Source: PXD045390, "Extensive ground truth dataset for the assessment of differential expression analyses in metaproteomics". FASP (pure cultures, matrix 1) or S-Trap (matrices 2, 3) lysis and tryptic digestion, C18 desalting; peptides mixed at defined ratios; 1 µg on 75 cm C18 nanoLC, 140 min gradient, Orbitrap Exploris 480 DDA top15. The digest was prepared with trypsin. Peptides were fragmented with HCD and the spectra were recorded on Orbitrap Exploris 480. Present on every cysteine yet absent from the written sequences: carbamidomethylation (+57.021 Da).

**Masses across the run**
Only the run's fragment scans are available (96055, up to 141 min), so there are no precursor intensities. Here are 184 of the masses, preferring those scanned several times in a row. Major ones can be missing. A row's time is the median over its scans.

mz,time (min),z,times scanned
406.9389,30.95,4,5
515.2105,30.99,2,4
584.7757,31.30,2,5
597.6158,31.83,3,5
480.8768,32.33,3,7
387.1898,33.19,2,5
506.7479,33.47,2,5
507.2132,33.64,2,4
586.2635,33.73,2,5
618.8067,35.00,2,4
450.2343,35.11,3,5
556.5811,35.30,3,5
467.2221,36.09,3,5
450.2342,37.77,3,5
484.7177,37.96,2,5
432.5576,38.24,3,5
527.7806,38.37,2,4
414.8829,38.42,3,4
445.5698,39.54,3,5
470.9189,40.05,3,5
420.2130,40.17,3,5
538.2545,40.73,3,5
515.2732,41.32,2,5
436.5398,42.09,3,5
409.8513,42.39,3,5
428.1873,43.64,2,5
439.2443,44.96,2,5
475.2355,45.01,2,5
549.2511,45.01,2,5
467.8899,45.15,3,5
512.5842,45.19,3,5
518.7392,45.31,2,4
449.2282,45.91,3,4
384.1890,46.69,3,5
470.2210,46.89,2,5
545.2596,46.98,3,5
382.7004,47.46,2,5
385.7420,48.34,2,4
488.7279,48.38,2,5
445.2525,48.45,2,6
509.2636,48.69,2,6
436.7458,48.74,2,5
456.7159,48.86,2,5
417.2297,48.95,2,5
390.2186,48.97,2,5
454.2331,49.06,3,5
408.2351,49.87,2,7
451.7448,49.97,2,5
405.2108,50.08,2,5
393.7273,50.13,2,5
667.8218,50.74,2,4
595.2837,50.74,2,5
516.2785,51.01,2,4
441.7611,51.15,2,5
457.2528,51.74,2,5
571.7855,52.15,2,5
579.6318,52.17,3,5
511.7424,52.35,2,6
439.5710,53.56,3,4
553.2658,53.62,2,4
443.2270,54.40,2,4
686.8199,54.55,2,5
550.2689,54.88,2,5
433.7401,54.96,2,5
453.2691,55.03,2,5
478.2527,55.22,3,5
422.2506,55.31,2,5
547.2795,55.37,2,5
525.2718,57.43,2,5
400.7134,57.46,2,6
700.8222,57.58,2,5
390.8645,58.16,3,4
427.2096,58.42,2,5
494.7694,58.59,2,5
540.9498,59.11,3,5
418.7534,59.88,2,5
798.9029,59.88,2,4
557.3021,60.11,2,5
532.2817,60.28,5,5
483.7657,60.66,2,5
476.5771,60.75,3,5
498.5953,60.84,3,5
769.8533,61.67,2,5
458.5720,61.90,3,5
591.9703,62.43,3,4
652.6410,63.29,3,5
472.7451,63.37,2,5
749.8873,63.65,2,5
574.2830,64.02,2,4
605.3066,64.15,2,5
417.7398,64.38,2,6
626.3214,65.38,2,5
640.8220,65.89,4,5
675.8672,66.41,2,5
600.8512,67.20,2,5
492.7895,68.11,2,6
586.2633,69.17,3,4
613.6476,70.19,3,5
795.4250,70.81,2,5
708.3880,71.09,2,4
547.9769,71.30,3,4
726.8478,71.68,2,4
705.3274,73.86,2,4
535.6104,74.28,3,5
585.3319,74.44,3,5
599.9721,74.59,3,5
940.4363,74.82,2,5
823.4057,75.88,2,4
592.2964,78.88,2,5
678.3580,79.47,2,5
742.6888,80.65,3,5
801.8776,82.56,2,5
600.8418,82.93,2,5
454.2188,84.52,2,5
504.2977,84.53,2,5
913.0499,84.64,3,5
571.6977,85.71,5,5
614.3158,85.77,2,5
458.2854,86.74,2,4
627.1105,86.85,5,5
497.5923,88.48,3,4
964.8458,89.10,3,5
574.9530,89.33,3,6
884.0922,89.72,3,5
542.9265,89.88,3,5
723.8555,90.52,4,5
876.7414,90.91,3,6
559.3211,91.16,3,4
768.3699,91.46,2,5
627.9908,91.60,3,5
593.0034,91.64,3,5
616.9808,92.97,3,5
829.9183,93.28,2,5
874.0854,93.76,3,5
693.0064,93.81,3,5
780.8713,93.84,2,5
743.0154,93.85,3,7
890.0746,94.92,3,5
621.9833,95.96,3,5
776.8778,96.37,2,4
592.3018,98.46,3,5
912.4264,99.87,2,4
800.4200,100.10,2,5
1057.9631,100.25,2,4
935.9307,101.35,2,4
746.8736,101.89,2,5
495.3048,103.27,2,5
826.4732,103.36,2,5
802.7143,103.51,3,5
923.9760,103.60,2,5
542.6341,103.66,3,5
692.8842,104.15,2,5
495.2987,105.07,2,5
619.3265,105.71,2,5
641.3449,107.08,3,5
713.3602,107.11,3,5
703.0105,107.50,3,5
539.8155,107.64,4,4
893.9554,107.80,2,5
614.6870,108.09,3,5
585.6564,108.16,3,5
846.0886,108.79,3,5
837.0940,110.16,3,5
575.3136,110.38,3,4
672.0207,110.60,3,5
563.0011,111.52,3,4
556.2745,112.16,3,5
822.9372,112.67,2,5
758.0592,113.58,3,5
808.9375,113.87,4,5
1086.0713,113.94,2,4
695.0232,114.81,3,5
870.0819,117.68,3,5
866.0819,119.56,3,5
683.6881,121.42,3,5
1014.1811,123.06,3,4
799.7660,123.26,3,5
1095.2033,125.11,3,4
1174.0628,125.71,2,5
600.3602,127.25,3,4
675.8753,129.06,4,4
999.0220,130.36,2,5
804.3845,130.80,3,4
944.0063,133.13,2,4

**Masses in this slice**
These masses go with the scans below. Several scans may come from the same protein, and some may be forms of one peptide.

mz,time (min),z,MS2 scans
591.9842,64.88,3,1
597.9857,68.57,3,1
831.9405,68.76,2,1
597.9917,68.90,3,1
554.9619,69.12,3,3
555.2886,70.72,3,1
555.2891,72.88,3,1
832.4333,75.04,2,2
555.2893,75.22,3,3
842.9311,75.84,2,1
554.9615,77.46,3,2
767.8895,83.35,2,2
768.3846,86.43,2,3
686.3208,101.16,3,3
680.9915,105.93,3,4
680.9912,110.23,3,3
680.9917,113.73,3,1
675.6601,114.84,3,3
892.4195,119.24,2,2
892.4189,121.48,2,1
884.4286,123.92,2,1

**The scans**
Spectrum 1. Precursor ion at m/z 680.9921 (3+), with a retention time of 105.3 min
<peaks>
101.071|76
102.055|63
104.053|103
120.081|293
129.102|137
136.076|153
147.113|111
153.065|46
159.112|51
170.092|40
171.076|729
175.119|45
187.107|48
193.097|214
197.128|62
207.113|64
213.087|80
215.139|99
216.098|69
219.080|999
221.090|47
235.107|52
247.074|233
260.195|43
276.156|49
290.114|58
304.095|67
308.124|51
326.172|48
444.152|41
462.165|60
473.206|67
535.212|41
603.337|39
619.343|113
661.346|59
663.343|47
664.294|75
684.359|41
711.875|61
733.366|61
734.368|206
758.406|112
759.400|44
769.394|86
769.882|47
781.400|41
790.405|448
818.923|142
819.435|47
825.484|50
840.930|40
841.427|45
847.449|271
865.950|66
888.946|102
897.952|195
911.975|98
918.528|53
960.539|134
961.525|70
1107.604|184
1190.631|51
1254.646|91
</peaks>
Putative peptide: DMGGTPDLM(+15.99)FIIDTNKEK
Conf.: confident, 99%
Fragment annotation:
a2: 219.080
y13^2+: 790.405
F immonium: 120.081
y7: 847.449
b2: 247.074
y6: 734.368
y16^2+: 897.952
y9: 1107.604
y1-H2O: 129.102
y8: 960.539
y5: 619.343
y13-CH4SO^2+: 758.406
y1: 147.113
M immonium: 104.053
y16-H2O^2+: 888.946
y10: 1254.646
internal-PD: 213.087
internal-TN: 216.098
internal-PDLM(+15.99): 473.206
b3: 304.095
y16-CH4SO^2+: 865.950
E immonium: 102.055
y12-NH3^2+: 733.366
b5: 462.165
y2: 276.156
internal-PDL: 326.172
y14^2+ isotope: 841.427
y11^2+: 684.359
y13-H2O^2+: 781.400
b5-H2O: 444.152
y14^2+: 840.930

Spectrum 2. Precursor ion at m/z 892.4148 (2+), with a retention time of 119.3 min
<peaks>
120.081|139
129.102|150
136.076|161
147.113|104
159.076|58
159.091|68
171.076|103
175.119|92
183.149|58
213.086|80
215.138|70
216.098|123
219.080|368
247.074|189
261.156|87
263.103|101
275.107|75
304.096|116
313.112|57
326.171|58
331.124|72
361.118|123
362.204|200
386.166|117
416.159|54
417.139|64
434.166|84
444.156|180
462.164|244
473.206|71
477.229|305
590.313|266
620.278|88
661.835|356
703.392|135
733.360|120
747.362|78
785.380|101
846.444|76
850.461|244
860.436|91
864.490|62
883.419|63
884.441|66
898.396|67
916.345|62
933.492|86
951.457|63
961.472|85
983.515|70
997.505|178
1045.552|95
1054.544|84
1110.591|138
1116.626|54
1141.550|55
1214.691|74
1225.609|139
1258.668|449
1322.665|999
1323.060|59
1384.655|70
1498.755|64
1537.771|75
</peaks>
Against scan 1, this peptide measures about 257.14 Da lighter. Shared peaks include that scan's b2, b3, b5 and y1. Shifted by that mass: that scan's y5 to 362.204 (y3 here), y6 to 477.229 (y4 here), y7 to 590.313 (y5 here), y8 to 703.392 (y6 here), y9 to 850.461 (y7 here).
Putative peptide: DMGGTPDLM(+15.99)FIIDTNK
Conf.: confident, 99%
Fragment annotation:
y11: 1322.665
y11-CH4SO: 1258.668
a2: 219.080
y11^2+: 661.835
y4: 477.229
y5: 590.313
y7: 850.461
b5: 462.164
y3: 362.204
b2: 247.074
b5-H2O: 444.156
y8: 997.505
y1-H2O: 129.102
F immonium: 120.081
y10: 1225.609
y9: 1110.591
y6: 703.392
internal-TN: 216.098
b4: 361.118
internal-PDLM(+15.99)FI: 733.360
b3: 304.096
y1: 147.113
internal-PDLM(+15.99)F: 620.278
y2: 261.156
internal-PD: 213.086
y14: 1537.771
internal-DTN: 331.124
internal-PDLM(+15.99): 473.206
precursor-H2O^2+: 883.419
b9-H2O: 916.345
internal-PDL: 326.171
internal-GT: 159.076
internal-DTN-H2O: 313.112

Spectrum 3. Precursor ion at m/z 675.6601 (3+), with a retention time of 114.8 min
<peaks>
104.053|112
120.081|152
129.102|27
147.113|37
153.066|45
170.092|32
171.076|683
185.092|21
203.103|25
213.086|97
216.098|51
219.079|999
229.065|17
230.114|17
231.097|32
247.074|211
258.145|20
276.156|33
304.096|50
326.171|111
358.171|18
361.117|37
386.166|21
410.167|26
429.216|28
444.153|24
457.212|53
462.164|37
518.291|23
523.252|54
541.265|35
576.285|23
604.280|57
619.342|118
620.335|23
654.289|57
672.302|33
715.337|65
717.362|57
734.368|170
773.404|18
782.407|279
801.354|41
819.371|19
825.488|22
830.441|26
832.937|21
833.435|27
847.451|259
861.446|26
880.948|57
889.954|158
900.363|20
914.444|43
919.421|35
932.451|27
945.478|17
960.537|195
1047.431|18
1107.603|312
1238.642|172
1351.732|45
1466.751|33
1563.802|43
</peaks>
Relative to scan 1, this peptide measures about 16.00 Da lighter. Recurring here: that scan's b5, y1, y2, y5, y6, y7, y8 and y9. Shifted by that mass, divided by the ion's charge: that scan's y10 to 1238.642, y13^2+ to 782.407, y14^2+ to 832.937, y16^2+ to 889.954.
Putative peptide: DMGGTPDLMFIIDTNKEK
Conf.: confident, 99%
Fragment annotation:
a2: 219.079
y9: 1107.603
y13^2+: 782.407
y7: 847.451
b2: 247.074
y8: 960.537
y10: 1238.642
y6: 734.368
y16^2+: 889.954
F immonium: 120.081
y5: 619.342
M immonium: 104.053
internal-PDL: 326.171
internal-PD: 213.086
y16-H2O^2+: 880.948
internal-PDLMFI: 717.362
internal-PDLMF: 604.280
internal-PDLM: 457.212
internal-TN: 216.098
b3: 304.096
y11: 1351.732
y13: 1563.802
y1: 147.113
b4: 361.117
b5: 462.164
y12: 1466.751
y2: 276.156
y1-H2O: 129.102
y14^2+ isotope: 833.435
y15^2+: 861.446
b5-H2O: 444.153
y4: 518.291
internal-PD-CO: 185.092
y14^2+: 832.937
b9-H2O: 900.363
y2-H2O: 258.145
b10-H2O: 1047.431
y13-H2O^2+: 773.404
b2-H2O: 229.065

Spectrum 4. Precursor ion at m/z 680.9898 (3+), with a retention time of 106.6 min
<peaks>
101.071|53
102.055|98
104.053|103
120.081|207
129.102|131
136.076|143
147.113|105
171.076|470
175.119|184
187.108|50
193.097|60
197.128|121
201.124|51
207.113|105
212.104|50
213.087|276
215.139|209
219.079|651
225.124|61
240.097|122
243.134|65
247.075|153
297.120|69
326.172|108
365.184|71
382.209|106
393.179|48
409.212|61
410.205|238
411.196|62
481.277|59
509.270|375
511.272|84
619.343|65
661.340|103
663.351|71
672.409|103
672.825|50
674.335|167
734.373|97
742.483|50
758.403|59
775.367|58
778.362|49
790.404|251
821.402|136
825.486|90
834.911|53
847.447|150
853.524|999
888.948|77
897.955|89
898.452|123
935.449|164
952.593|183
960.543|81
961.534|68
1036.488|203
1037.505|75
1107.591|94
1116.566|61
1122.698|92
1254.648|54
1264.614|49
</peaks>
The same precursor as scan 1. Recurring here: that scan's y5, y6, y7, y8, y9, y10, y13^2+ and y16^2+.
Putative peptide: DMGGTPDLM(+15.99)FIIDTNKEK
Conf.: confident, 99%
Fragment annotation:
a2: 219.079
y13^2+: 790.404
F immonium: 120.081
b2: 247.075
y7: 847.447
y1-H2O: 129.102
y16^2+ isotope: 898.452
internal-PDL: 326.172
y1: 147.113
M immonium: 104.053
E immonium: 102.055
y6: 734.373
y9: 1107.591
y16^2+: 897.955
y8: 960.543
y16-H2O^2+: 888.948
y5: 619.343
y13-CH4SO^2+: 758.403
y10: 1254.648

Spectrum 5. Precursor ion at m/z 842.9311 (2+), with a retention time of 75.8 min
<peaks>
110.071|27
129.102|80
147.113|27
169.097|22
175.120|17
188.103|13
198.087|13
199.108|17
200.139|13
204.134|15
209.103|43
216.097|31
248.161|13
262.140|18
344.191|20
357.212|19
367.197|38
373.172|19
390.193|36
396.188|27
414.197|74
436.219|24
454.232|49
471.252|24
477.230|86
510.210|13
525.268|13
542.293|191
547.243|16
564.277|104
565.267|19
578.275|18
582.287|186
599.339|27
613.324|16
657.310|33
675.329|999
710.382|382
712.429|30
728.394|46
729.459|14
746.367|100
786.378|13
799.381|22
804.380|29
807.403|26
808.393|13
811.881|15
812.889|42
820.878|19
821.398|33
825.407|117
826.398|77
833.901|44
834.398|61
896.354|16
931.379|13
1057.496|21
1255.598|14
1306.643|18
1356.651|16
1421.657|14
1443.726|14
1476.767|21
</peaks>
Putative peptide: KLDEILNGEAQGFTK with a sodium ion in place of a proton (+21.982 Da); the site is not settled
Conf.: tentative, 40%
Other candidates: something else (tentative, 60%)
Fragment annotation:
y1-H2O: 129.102
b6: 712.429
b5: 599.339
y1: 147.113
b3: 357.212
y2: 248.161

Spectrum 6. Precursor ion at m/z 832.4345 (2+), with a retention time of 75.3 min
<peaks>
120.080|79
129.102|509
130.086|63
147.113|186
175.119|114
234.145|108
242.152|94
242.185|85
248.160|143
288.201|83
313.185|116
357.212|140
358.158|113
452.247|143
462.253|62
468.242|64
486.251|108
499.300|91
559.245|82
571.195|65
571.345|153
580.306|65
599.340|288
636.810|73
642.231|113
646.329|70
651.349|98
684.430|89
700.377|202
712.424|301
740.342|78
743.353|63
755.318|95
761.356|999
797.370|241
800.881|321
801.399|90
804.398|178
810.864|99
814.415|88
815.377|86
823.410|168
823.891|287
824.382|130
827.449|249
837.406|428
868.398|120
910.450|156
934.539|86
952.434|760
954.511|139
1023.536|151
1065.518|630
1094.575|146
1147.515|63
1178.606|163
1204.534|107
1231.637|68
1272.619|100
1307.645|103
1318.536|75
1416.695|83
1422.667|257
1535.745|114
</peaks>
Putative peptide: KLDEILN(+0.98)GEAQGFTK
Conf.: confident, 99%
Fragment annotation:
y9: 952.434
y10: 1065.518
y1-H2O: 129.102
y8: 837.406
b6: 712.424
b5: 599.340
y13: 1422.667
b7: 827.449
y1: 147.113
y11: 1178.606
a5: 571.345
y2: 248.160
y4: 452.247
b3: 357.212
y14: 1535.745
internal-LDE: 358.158
b4: 486.251
y12: 1307.645
y6: 651.349
a6: 684.430
b2: 242.185
b13: 1416.695
F immonium: 120.080
y5: 580.306
b4-H2O: 468.242
y1-NH3: 130.086

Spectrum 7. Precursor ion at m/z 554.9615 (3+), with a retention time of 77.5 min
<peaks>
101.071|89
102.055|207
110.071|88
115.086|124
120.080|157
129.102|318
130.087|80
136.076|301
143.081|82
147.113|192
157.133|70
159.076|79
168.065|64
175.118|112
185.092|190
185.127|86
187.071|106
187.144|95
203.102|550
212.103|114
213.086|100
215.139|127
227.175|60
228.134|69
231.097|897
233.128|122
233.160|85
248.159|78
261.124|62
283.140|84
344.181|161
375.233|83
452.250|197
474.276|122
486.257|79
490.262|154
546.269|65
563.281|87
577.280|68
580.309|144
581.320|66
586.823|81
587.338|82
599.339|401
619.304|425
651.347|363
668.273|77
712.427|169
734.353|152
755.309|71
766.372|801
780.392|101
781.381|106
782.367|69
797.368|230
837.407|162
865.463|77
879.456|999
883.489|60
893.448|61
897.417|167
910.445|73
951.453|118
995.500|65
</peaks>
Relative to scan 6, the neutral mass is about 0.99 Da lighter. Recurring here: scan 6's b5, b6, y1, y2, y4, y5, y6 and y8. Shifted by that mass: scan 6's y9 to 951.453.
Putative peptide: KLDEILNGEAQGFTK
Conf.: confident, 99%
Fragment annotation:
b5: 599.339
y6: 651.347
y1-H2O: 129.102
E immonium: 102.055
y4: 452.250
y1: 147.113
b6: 712.427
y8: 837.407
F immonium: 120.080
y5: 580.309
y9: 951.453
y7: 780.392
Q immonium: 101.071
y5-NH3: 563.281
y1-NH3: 130.087
b4: 486.257
y2: 248.159
b9-NH3: 995.500
b8: 883.489
Likely also present: TELFEDSLR/2 at m/z 555.28, with y1 175.118, b2 231.097, b3 344.181, y3 375.233, y4 490.262, y5 619.304, y6 766.372, y7 879.456

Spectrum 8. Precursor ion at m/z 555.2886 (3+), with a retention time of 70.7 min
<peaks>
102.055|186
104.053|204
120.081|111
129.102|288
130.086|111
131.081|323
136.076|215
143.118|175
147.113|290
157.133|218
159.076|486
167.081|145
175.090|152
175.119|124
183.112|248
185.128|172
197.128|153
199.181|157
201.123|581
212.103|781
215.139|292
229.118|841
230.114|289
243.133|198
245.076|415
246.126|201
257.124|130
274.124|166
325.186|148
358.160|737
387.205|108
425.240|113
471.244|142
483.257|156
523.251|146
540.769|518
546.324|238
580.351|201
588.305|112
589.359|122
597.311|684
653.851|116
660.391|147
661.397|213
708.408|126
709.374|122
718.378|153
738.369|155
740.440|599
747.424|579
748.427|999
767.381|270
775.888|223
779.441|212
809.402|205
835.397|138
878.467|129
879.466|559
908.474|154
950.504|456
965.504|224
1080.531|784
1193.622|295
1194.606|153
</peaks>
Putative peptide: LDEILN(+0.98)GEAQGFTKK
Conf.: confident, 99%
Fragment annotation:
b2: 229.118
y10: 1080.531
b3: 358.160
y11^2+: 597.311
a2: 201.123
y10^2+: 540.769
internal-DE: 245.076
y11: 1193.622
internal-EI-CO: 215.139
y1: 147.113
y1-H2O: 129.102
y14-NH3^2+: 767.381
y9: 965.504
y14^2+: 775.888
y7: 779.441
y5: 580.351
internal-EI: 243.133
E immonium: 102.055
y9^2+: 483.257
b7-H2O: 738.369
y8: 908.474
y13^2+: 718.378
b4: 471.244
internal-AQG: 257.124
y6: 708.408
y13-H2O^2+: 709.374
y12^2+: 653.851
y11-H2O^2+: 588.305
F immonium: 120.081
y1-NH3: 130.086

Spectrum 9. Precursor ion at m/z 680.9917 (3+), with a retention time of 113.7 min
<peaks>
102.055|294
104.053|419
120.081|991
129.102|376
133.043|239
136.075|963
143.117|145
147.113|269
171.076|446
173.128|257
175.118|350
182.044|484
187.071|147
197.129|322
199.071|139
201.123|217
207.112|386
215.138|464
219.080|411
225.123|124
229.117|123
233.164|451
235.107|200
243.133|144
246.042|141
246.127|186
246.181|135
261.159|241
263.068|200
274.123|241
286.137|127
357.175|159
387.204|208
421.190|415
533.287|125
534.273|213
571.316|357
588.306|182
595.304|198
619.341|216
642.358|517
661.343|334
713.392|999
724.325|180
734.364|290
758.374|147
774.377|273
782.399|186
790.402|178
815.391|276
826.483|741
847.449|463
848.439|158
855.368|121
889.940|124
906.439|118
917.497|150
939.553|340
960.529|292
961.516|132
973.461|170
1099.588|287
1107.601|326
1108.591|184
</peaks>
The same precursor as scan 1, but 8 min later. A modification may sit on another residue here, which would move the fragments between the two sites. The peaks in common include that scan's y1, y5, y6, y7, y8 and y9.
Putative peptide: DM(+15.99)GGTPDLMFIIDTNKEK
Conf.: fairly confident, 90%
Fragment annotation:
F immonium: 120.081
y7: 847.449
M immonium: 104.053
y1-H2O: 129.102
y9: 1107.601
E immonium: 102.055
y8: 960.529
y6: 734.364
y1: 147.113
y5: 619.341
b2: 263.068
y13^2+: 782.399
b2-CH4SO: 199.071
y16^2+: 889.940
Likely also present: FLCLLAAPEGIR/2 at m/z 680.38, with y1 175.118, b2 261.159, b3 421.190, b4 534.273, y5 571.316, y6 642.358, y7 713.392, y9 939.553, y10 1099.588

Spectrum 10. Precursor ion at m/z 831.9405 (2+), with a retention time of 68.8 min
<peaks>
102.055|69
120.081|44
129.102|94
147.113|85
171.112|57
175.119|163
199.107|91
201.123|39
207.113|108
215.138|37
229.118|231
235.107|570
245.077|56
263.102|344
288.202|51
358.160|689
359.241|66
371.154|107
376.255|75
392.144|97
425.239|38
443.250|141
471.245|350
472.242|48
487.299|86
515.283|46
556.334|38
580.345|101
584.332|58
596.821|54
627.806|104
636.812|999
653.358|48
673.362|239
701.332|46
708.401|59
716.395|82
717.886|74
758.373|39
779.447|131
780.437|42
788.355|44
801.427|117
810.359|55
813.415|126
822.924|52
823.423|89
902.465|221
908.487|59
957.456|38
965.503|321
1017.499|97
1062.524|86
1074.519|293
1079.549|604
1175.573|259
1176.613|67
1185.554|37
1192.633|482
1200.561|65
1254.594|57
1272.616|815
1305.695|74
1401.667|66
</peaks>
Against scan 8, the neutral mass is about 0.98 Da lighter. Shared peaks include that scan's b3, b4, y1, y5, y6, y7, y8 and y9. Shifted by that mass, divided by the ion's charge: that scan's y10 to 1079.549, y11 to 1192.633, y11^2+ to 596.821, y12^2+ to 653.358, y13^2+ to 717.886.
Putative peptide: LDEILNGEAQGFTKK
Conf.: confident, 99%
Fragment annotation:
b3: 358.160
y10: 1079.549
y11: 1192.633
b4: 471.245
y9: 965.503
b2: 229.118
a4: 443.250
y7: 779.447
y5: 580.345
y1-H2O: 129.102
precursor-NH3^2+: 823.423
y10-NH3: 1062.524
y1: 147.113
y3: 376.255
y13^2+: 717.886
E immonium: 102.055
y6: 708.401
y8: 908.487
b5: 584.332
y11^2+: 596.821
precursor-H2O^2+: 822.924
y12^2+: 653.358
F immonium: 120.081
a2: 201.123
a5: 556.334
Likely also present: DFEPTGDTQGEQAIR/2 at m/z 832.38, with y1 175.119, b2 263.102, y2 288.202, y3 359.241, b3 392.144, y4 487.299, y6 673.362, y7 801.427, y8 902.465, y9 1017.499, y10 1074.519, y12 1272.616, y13 1401.667

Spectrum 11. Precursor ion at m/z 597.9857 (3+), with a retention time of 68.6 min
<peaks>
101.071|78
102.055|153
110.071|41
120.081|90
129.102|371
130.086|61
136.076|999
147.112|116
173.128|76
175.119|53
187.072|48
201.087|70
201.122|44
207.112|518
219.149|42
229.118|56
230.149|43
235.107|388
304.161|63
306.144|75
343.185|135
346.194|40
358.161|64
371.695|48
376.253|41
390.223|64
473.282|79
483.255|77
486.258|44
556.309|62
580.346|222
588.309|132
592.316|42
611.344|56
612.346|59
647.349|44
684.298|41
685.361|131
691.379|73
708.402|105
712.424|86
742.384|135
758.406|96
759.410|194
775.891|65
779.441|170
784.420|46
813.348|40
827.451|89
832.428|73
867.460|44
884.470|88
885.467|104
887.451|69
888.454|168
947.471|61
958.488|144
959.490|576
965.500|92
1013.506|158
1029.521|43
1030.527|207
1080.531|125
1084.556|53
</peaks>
Compared with scan 6, this peptide measures about 128.08 Da heavier. The peaks in common include that scan's b4, b6, b7 and y1. Shifted by that mass: scan 6's y5 to 708.402 (y6 here), y6 to 779.441 (y7 here), y8 to 965.500 (y9 here), y9 to 1080.531 (y10 here).
Putative peptide: KLDEILN(+0.98)GEAQGFTKK
Conf.: confident, 99%
Fragment annotation:
y1-H2O: 129.102
y5: 580.346
y7: 779.441
b9: 1013.506
E immonium: 102.055
y11-H2O^2+: 588.309
y10: 1080.531
y1: 147.112
y6: 708.402
y9: 965.500
F immonium: 120.081
b7: 827.451
b8: 884.470
b6: 712.424
Q immonium: 101.071
y9^2+: 483.255
internal-GFT: 306.144
y6-NH3: 691.379
y15^2+: 832.428
y14^2+: 775.891
internal-LDE: 358.161
y7^2+: 390.223
y1-NH3: 130.086
b10: 1084.556
b4: 486.258
precursor-NH3^3+: 592.316
y3: 376.253
y6-NH3^2+: 346.194

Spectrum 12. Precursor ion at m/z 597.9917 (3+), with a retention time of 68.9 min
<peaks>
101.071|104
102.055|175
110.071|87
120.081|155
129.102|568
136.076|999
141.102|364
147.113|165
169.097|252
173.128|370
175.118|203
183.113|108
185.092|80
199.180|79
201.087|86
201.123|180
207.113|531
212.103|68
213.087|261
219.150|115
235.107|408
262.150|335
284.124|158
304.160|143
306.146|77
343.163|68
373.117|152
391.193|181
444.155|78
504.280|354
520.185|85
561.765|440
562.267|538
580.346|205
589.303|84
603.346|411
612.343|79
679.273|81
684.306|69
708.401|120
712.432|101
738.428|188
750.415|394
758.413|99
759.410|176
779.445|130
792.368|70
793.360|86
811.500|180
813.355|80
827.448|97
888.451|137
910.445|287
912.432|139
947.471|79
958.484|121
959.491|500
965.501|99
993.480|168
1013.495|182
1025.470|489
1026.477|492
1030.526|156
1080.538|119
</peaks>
Putative peptide: KLDEILN(+0.98)GEAQGFTKK
Conf.: tentative, 50%
Other candidates: something else (tentative, 50%)
Fragment annotation:
y1-H2O: 129.102
y5: 580.346
b9: 1013.495
E immonium: 102.055
y1: 147.113
F immonium: 120.081
y7: 779.445
y6: 708.401
y10: 1080.538
Q immonium: 101.071
b6: 712.432
y9: 965.501
b7: 827.448

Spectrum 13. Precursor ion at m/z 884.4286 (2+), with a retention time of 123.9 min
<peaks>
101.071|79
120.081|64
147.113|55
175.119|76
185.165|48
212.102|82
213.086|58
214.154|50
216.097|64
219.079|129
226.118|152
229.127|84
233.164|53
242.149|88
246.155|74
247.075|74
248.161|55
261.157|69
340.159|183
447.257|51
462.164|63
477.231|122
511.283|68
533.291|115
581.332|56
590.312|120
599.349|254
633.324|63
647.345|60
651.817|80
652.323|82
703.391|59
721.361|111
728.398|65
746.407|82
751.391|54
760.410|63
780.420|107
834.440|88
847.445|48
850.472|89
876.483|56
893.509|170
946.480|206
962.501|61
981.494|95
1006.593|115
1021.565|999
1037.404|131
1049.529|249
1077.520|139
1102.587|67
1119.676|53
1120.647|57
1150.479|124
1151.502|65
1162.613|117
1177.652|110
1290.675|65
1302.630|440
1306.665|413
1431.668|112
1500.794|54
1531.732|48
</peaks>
Compared with scan 2, the neutral mass is about 15.97 Da lighter. The peaks in common include scan 2's b2, b5, y1, y2, y4, y5, y6 and y7. Shifted by that mass: that scan's y11 to 1306.665.
Putative peptide: DMGGTPDLMFIIDTNK
Conf.: fairly confident, 90%
Fragment annotation:
y11: 1306.665
a2: 219.079
y4: 477.231
y5: 590.312
y8: 981.494
y7: 850.472
b2: 247.075
y2: 261.157
F immonium: 120.081
b5: 462.164
y6: 703.391
y1: 147.113
Likely also present: QLLAEGPAIILVEPQMGENIGMVAR/3 at m/z 883.81, with y1 175.119, b2 242.149, y2 246.155, y7 760.410, b8 780.420, b9 893.509, y9 946.480, b10 1006.593, y10 1077.520, b11 1119.676, y12 1302.630, y13 1431.668

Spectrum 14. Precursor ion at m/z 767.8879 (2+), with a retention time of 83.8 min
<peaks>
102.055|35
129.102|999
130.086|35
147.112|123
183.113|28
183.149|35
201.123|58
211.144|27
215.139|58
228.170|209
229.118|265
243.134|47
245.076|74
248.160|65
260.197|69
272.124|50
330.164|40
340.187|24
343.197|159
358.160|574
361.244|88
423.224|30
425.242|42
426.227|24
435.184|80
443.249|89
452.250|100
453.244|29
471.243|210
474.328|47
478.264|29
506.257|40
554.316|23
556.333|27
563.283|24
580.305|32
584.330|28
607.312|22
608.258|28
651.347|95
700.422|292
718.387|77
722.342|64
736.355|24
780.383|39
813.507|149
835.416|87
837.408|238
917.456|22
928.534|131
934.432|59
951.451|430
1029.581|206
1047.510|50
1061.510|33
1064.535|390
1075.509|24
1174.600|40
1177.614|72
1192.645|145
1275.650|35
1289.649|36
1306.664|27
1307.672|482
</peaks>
Relative to scan 7, the neutral mass is about 128.10 Da lighter. Recurring here: that scan's y1, y2, y4, y5, y6, y7, y8 and y9. Moved by the same mass: scan 7's b4 to 358.160 (b3 here), b5 to 471.243 (b4 here), b6 to 584.330 (b5 here).
Putative peptide: LDEILNGEAQGFTK
Conf.: confident, 99%
Fragment annotation:
y1-H2O: 129.102
b3: 358.160
y9: 951.451
y10: 1064.535
b2: 229.118
y8: 837.408
b4: 471.243
y1: 147.112
y4: 452.250
y6: 651.347
a4: 443.249
internal-DE: 245.076
y11: 1177.614
y2: 248.160
y9-NH3: 934.432
internal-EI-CO: 215.139
a2: 201.123
y10-NH3: 1047.510
internal-EI: 243.134
a3: 330.164
y7: 780.383
y1-NH3: 130.086
E immonium: 102.055
y5: 580.305
b5: 584.330
y12: 1306.664
a5: 556.333
y5-NH3: 563.283
Likely also present: VKDYTDLPEITLK/2 at m/z 767.92, with b2 228.170, y2 260.197, b3 343.197, y3 361.244, y4 474.328, b4 506.257, y6 700.422, y7 813.507, b7 835.416, y8 928.534, y9 1029.581, b9 1061.510, b10 1174.600, y10 1192.645, b11 1275.650, y11 1307.672

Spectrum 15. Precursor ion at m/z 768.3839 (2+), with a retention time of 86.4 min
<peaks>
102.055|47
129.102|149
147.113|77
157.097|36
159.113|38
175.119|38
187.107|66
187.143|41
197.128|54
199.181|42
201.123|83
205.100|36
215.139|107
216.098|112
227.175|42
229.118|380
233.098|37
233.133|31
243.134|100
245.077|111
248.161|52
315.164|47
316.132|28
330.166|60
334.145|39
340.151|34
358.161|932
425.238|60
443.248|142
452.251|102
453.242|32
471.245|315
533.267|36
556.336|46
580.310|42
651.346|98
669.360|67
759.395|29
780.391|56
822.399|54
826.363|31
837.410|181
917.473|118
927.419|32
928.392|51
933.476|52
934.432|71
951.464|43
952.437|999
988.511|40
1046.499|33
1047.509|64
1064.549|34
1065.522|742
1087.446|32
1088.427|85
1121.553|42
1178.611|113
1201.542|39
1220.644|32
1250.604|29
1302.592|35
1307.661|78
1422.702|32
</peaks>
Compared with scan 14, the neutral mass is about 0.99 Da heavier. The peaks in common include scan 14's b4, y1, y2, y4, y5, y6, y7 and y8. Shifted by that mass: that scan's y9 to 952.437, y10 to 1065.522, y11 to 1178.611, y12 to 1307.661.
Putative peptide: LDEILN(+0.98)GEAQGFTK
Conf.: confident, 99%
Fragment annotation:
y9: 952.437
b3: 358.161
y10: 1065.522
b2: 229.118
b4: 471.245
y8: 837.410
y1-H2O: 129.102
a4: 443.248
y11: 1178.611
internal-DE: 245.077
internal-EI-CO: 215.139
y4: 452.251
internal-EI: 243.134
y6: 651.346
a2: 201.123
y12: 1307.661
y1: 147.113
y9-H2O: 934.432
y10-H2O: 1047.509
a3: 330.166
y7: 780.391
y2: 248.161
E immonium: 102.055
y5: 580.310
internal-IL-CO: 199.181
internal-IL: 227.175
y10^2+: 533.267
b3-H2O: 340.151

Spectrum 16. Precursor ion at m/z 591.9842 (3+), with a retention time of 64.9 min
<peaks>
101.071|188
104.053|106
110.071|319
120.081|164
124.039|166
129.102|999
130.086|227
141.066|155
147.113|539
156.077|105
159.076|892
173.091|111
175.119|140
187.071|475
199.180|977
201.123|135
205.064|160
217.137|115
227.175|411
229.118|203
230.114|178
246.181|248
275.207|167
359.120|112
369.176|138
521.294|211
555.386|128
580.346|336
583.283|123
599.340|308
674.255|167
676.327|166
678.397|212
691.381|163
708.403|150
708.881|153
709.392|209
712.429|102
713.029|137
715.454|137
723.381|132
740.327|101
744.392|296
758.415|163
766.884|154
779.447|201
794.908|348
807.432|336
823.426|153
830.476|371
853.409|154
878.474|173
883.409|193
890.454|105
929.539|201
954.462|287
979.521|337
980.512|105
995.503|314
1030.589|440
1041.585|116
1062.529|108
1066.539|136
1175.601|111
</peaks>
Against scan 11, the neutral mass is about 18.00 Da lighter. Recurring here: that scan's b6, y1, y5, y6 and y7. Moved by the same mass, divided by the ion's charge: that scan's b9 to 995.503, b10 to 1066.539, y10 to 1062.529, y14^2+ to 766.884, y15^2+ to 823.426.
Putative peptide: KLDEILN(-17.03)GEAQGFTKK
Conf.: leaning, 70%
Other candidates: something else (doubtful, 30%)
Fragment annotation:
y1-H2O: 129.102
y1: 147.113
y5: 580.346
b9: 995.503
b5: 599.340
y1-NH3: 130.086
y7: 779.447
Q immonium: 101.071
y2: 275.207
F immonium: 120.081
y6-NH3: 691.381
y14^2+: 766.884
y15^2+: 823.426
y6: 708.403
b10: 1066.539
y11: 1175.601
y10: 1062.529
b6: 712.429

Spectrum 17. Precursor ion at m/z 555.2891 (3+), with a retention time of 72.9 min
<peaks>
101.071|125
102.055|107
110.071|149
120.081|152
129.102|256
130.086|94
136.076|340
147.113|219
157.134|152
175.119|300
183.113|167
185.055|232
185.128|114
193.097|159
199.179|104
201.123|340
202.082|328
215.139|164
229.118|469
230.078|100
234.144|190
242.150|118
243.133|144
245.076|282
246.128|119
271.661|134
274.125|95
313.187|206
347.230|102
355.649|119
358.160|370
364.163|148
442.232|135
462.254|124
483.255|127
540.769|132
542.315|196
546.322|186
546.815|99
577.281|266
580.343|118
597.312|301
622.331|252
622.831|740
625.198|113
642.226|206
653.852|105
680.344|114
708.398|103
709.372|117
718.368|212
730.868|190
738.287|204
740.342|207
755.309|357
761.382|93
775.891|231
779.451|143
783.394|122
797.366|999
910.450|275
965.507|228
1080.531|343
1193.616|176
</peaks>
Same precursor as scan 8, but 2 min later. The peaks in common include scan 8's y9^2+, y10, y10^2+, y11, y11^2+, y12^2+, y13^2+ and y14^2+.
Putative peptide: LDEILN(+0.98)GEAQGFTKK
Conf.: confident, 99%
Fragment annotation:
b2: 229.118
b3: 358.160
y10: 1080.531
a2: 201.123
y11^2+: 597.312
y1-H2O: 129.102
y14^2+: 775.891
y9: 965.507
y1: 147.113
y13^2+: 718.368
y11: 1193.616
F immonium: 120.081
y10^2+: 540.769
y9^2+: 483.255
Q immonium: 101.071
y5: 580.343
y13-H2O^2+: 709.372
E immonium: 102.055
y12^2+: 653.852
y6: 708.398
y1-NH3: 130.086

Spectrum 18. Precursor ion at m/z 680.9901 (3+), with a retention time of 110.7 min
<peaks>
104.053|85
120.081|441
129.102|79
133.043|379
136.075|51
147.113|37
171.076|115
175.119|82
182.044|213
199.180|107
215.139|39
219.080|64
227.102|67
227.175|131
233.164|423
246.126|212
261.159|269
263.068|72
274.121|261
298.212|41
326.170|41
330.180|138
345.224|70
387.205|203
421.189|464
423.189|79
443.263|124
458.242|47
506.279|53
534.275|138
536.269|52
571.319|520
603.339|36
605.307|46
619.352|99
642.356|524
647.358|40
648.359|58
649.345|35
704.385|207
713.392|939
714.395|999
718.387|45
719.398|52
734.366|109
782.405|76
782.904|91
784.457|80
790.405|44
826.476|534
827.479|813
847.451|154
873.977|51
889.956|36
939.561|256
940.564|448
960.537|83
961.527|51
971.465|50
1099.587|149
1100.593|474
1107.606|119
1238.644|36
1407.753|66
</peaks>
The same precursor as scan 4, but 4 min later. A modification may sit on another residue here, which would move the fragments between the two sites. Shared peaks include scan 4's y1, y6, y7, y8 and y9.
Putative peptide: DM(+15.99)GGTPDLMFIIDTNKEK
Conf.: fairly confident, 90%
Fragment annotation:
F immonium: 120.081
y7: 847.451
y9: 1107.606
y6: 734.366
y13^2+ isotope: 782.904
M immonium: 104.053
y8: 960.537
y1-H2O: 129.102
y13^2+: 782.405
b2: 263.068
y1: 147.113
y10: 1238.644
y16^2+: 889.956
Likely also present: FLCLLAAPEGIR/2 at m/z 680.38, with y1 175.119, b2 261.159, y3 345.224, b3 421.189, b4 534.275, y5 571.319, y6 642.356, b5 647.358, y7 713.392, y8 826.476, y9 939.561, y10 1099.587

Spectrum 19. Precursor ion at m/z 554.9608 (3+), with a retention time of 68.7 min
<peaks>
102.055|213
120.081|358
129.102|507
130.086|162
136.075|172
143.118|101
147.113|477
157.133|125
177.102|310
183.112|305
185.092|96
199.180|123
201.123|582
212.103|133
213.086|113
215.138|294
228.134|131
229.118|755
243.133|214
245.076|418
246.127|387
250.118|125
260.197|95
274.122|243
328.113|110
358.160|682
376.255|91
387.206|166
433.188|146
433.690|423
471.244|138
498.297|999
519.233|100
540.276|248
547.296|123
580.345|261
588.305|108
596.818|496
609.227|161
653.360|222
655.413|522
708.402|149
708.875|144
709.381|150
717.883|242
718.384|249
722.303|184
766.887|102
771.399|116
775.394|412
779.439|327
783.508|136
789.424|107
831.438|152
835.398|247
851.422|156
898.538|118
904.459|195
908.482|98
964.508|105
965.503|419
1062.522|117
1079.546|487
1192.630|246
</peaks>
The same neutral mass as scan 10, at another charge and at about the same time. Shared peaks include scan 10's y7, y8, y9, y10, y11, y11^2+, y12^2+ and y13^2+.
Putative peptide: LDEILNGEAQGFTKK
Conf.: confident, 99%
Fragment annotation:
b2: 229.118
b3: 358.160
a2: 201.123
y1-H2O: 129.102
y11^2+: 596.818
y10: 1079.546
y1: 147.113
y9: 965.503
internal-DE: 245.076
y14^2+: 775.394
F immonium: 120.081
y7: 779.439
internal-EI-CO: 215.138
y5: 580.345
y13^2+ isotope: 718.384
y10^2+: 540.276
y11: 1192.630
y13^2+: 717.883
y12^2+: 653.360
internal-EI: 243.133
E immonium: 102.055
y1-NH3: 130.086
y13-H2O^2+ isotope: 709.381
y6: 708.402
y13-H2O^2+: 708.875
b4: 471.244
internal-LN: 228.134
y10-NH3: 1062.522
y11-NH3^2+: 588.305
y14-NH3^2+: 766.887
y8: 908.482
y3: 376.255

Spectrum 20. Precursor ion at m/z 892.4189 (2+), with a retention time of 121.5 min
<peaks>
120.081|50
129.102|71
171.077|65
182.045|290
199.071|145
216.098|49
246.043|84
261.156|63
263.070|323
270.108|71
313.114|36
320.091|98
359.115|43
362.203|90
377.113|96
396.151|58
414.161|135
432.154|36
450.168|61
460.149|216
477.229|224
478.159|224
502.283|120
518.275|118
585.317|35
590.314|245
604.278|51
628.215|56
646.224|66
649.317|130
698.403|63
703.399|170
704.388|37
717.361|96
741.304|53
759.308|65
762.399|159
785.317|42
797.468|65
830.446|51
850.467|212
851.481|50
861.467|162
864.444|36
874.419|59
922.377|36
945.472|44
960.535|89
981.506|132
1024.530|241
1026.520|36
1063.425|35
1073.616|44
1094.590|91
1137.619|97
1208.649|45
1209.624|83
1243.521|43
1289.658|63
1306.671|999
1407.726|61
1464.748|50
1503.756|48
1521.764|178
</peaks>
The same precursor as scan 2, but 2 min later. A modification may sit on another residue here, which would move the fragments between the two sites. Shared peaks include scan 2's y2, y3, y4, y5, y6 and y7.
Putative peptide: DM(+15.99)GGTPDLMFIIDTNK
Conf.: confident, 99%
Fragment annotation:
y11: 1306.671
b2: 263.070
y5: 590.314
b5: 478.159
y4: 477.229
b5-H2O: 460.149
y7: 850.467
y14: 1521.764
y6: 703.399
b2-CH4SO: 199.071
b5-CH4SO: 414.161
y8: 981.506
b3: 320.091
internal-PDLMFI: 717.361
b4: 377.113
y9: 1094.590
y3: 362.203
y10: 1209.624
y1-H2O: 129.102
y2: 261.156
a5: 450.168
y12: 1407.726
internal-PDLMF: 604.278
F immonium: 120.081
y13: 1464.748
internal-TN: 216.098
y14-H2O: 1503.756
b8-H2O: 785.317
b4-CH4SO: 313.114
b10-H2O: 1063.425
Likely also present: DTAGDDALYVLMPM(+15.99)RV/2 at m/z 891.92, with y4 518.275, y5 649.317, y6 762.399, y7 861.467, b9 922.377, y8 1024.530, y9 1137.619, y10 1208.649

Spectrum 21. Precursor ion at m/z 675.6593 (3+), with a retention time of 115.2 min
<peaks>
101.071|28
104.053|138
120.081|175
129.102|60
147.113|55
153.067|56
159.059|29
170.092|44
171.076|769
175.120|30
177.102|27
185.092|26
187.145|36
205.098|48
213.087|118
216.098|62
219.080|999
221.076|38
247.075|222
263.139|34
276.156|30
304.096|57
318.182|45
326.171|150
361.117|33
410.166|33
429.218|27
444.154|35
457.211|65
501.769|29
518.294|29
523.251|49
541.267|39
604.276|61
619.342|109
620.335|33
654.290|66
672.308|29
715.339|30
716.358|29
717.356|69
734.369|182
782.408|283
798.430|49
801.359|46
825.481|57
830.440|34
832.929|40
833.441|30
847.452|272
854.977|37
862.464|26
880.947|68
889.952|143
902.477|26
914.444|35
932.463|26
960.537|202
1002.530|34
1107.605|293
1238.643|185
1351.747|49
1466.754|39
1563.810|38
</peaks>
Same precursor as scan 3 and at about the same time. Recurring here: scan 3's y8, y9, y10, y12, y13, y13^2+, y14^2+ and y16^2+.
Putative peptide: DMGGTPDLMFIIDTNKEK
Conf.: confident, 99%
Fragment annotation:
a2: 219.080
y9: 1107.605
y13^2+: 782.408
y7: 847.452
b2: 247.075
y8: 960.537
y10: 1238.643
y6: 734.369
F immonium: 120.081
internal-PDL: 326.171
y16^2+: 889.952
M immonium: 104.053
internal-PD: 213.087
y5: 619.342
y16-H2O^2+: 880.947
internal-PDLM: 457.211
internal-TN: 216.098
internal-PDLMF: 604.276
y1-H2O: 129.102
b3: 304.096
y1: 147.113
y14^2+: 832.929
y12: 1466.754
y13: 1563.810
b5-H2O: 444.154
b4: 361.117
y2: 276.156
y6-H2O: 716.358
y4: 518.294
internal-PD-CO: 185.092

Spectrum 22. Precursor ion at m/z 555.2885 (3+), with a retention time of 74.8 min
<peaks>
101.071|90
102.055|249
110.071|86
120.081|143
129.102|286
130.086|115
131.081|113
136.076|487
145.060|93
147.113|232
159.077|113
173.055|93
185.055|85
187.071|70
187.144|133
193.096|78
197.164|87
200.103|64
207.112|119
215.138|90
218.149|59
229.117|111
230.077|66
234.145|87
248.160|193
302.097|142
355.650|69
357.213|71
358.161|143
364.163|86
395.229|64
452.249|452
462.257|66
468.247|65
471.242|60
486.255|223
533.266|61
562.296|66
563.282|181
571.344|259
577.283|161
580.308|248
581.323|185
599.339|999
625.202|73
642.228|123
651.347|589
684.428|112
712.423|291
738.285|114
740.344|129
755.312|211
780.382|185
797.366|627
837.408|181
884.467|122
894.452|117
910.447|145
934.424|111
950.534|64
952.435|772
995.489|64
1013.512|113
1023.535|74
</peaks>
Same neutral mass as scan 6, in a different charge state and at about the same time. Shared peaks include scan 6's b6, y1, y2, y4, y5, y6, y8 and y9.
Putative peptide: KLDEILN(+0.98)GEAQGFTK
Conf.: confident, 99%
Fragment annotation:
b5: 599.339
y9: 952.435
y6: 651.347
y4: 452.249
b6: 712.423
y1-H2O: 129.102
a5: 571.344
E immonium: 102.055
y5: 580.308
y1: 147.113
b4: 486.255
y2: 248.160
y7: 780.382
b5-H2O: 581.323
y8: 837.408
y5-NH3: 563.282
internal-LDE: 358.161
F immonium: 120.081
internal-N(+0.98)GE: 302.097
b8: 884.467
y1-NH3: 130.086
internal-GE-CO: 159.077
b9: 1013.512
a6: 684.428
y9-H2O: 934.424
internal-LD: 229.117
internal-N(+0.98)G-CO: 145.060
internal-N(+0.98)G: 173.055
Q immonium: 101.071
b3: 357.213
internal-GE: 187.071
y5-H2O: 562.296
b4-H2O: 468.247
y3: 395.229
internal-AQ: 200.103
y10^2+: 533.266
internal-LDEI: 471.242

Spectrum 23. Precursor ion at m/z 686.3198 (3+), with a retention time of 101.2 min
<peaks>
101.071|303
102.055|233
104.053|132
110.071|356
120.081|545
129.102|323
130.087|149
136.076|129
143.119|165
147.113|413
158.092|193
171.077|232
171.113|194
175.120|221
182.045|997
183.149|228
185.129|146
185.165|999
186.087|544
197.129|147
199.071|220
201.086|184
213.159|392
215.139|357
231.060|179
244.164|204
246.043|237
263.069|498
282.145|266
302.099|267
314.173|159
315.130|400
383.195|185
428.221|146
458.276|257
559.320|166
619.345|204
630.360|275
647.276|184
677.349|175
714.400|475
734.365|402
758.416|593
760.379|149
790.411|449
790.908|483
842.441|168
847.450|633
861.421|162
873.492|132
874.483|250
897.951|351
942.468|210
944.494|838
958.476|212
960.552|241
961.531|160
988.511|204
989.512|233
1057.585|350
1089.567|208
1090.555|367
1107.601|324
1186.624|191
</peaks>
Compared with scan 1, the neutral mass is about 15.98 Da heavier. Shared peaks include scan 1's y1, y5, y6, y7, y8, y9, y13^2+ and y16^2+.
Putative peptide: DM(+15.99)GGTPDLM(+15.99)FIIDTNKEK
Conf.: fairly confident, 90%
Fragment annotation:
y7: 847.450
F immonium: 120.081
b2: 263.069
y13^2+ isotope: 790.908
y13^2+: 790.411
y1: 147.113
y6: 734.365
y16^2+: 897.951
y9: 1107.601
y1-H2O: 129.102
y8: 960.552
E immonium: 102.055
b2-CH4SO: 199.071
y5: 619.345
y1-NH3: 130.087
M immonium: 104.053

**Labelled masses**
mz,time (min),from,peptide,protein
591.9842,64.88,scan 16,KLDEILN(-17.03)GEAQGFTKK (uncertain),"rpsB, if the peptide is right"
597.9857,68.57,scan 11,KLDEILN(+0.98)GEAQGFTKK,rpsB
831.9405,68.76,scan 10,LDEILNGEAQGFTKK,rpsB
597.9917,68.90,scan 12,KLDEILN(+0.98)GEAQGFTKK (only a guess),"rpsB, if the peptide is right"
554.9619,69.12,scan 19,LDEILNGEAQGFTKK,rpsB
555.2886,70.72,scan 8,LDEILN(+0.98)GEAQGFTKK,rpsB
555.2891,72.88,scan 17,LDEILN(+0.98)GEAQGFTKK,rpsB
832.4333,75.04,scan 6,KLDEILN(+0.98)GEAQGFTK,rpsB
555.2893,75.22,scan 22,KLDEILN(+0.98)GEAQGFTK,rpsB
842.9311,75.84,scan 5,KLDEILNGEAQGFTK with a sodium ion in place of a proton (+21.982 Da); the site is not settled (only a guess),"rpsB, if the peptide is right"
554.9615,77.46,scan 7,KLDEILNGEAQGFTK,rpsB
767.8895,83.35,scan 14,LDEILNGEAQGFTK,rpsB
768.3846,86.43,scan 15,LDEILN(+0.98)GEAQGFTK,rpsB
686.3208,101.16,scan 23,DM(+15.99)GGTPDLM(+15.99)FIIDTNKEK,rpsB
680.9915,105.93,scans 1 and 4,DMGGTPDLM(+15.99)FIIDTNKEK,rpsB
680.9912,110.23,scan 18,DM(+15.99)GGTPDLMFIIDTNKEK,rpsB
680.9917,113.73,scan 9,DM(+15.99)GGTPDLMFIIDTNKEK,rpsB
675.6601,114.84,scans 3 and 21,DMGGTPDLMFIIDTNKEK,rpsB
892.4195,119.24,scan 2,DMGGTPDLM(+15.99)FIIDTNK,rpsB
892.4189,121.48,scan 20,DM(+15.99)GGTPDLMFIIDTNK,rpsB
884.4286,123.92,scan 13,DMGGTPDLMFIIDTNK,rpsB

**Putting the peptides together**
- Scans 1, 2, 3, 4, 6, 7, 8, 9, 10, 11, 13, 14, 15, 17, 18, 19, 20, 21, 22 and 23: 6 peptides of Small ribosomal subunit protein uS2 (rpsB, Q1MH54, Rhizobium johnstonii). These scans cover residues 118-133 and 154-171 of its 255 residues. Scans 5, 12 and 16 may belong here too.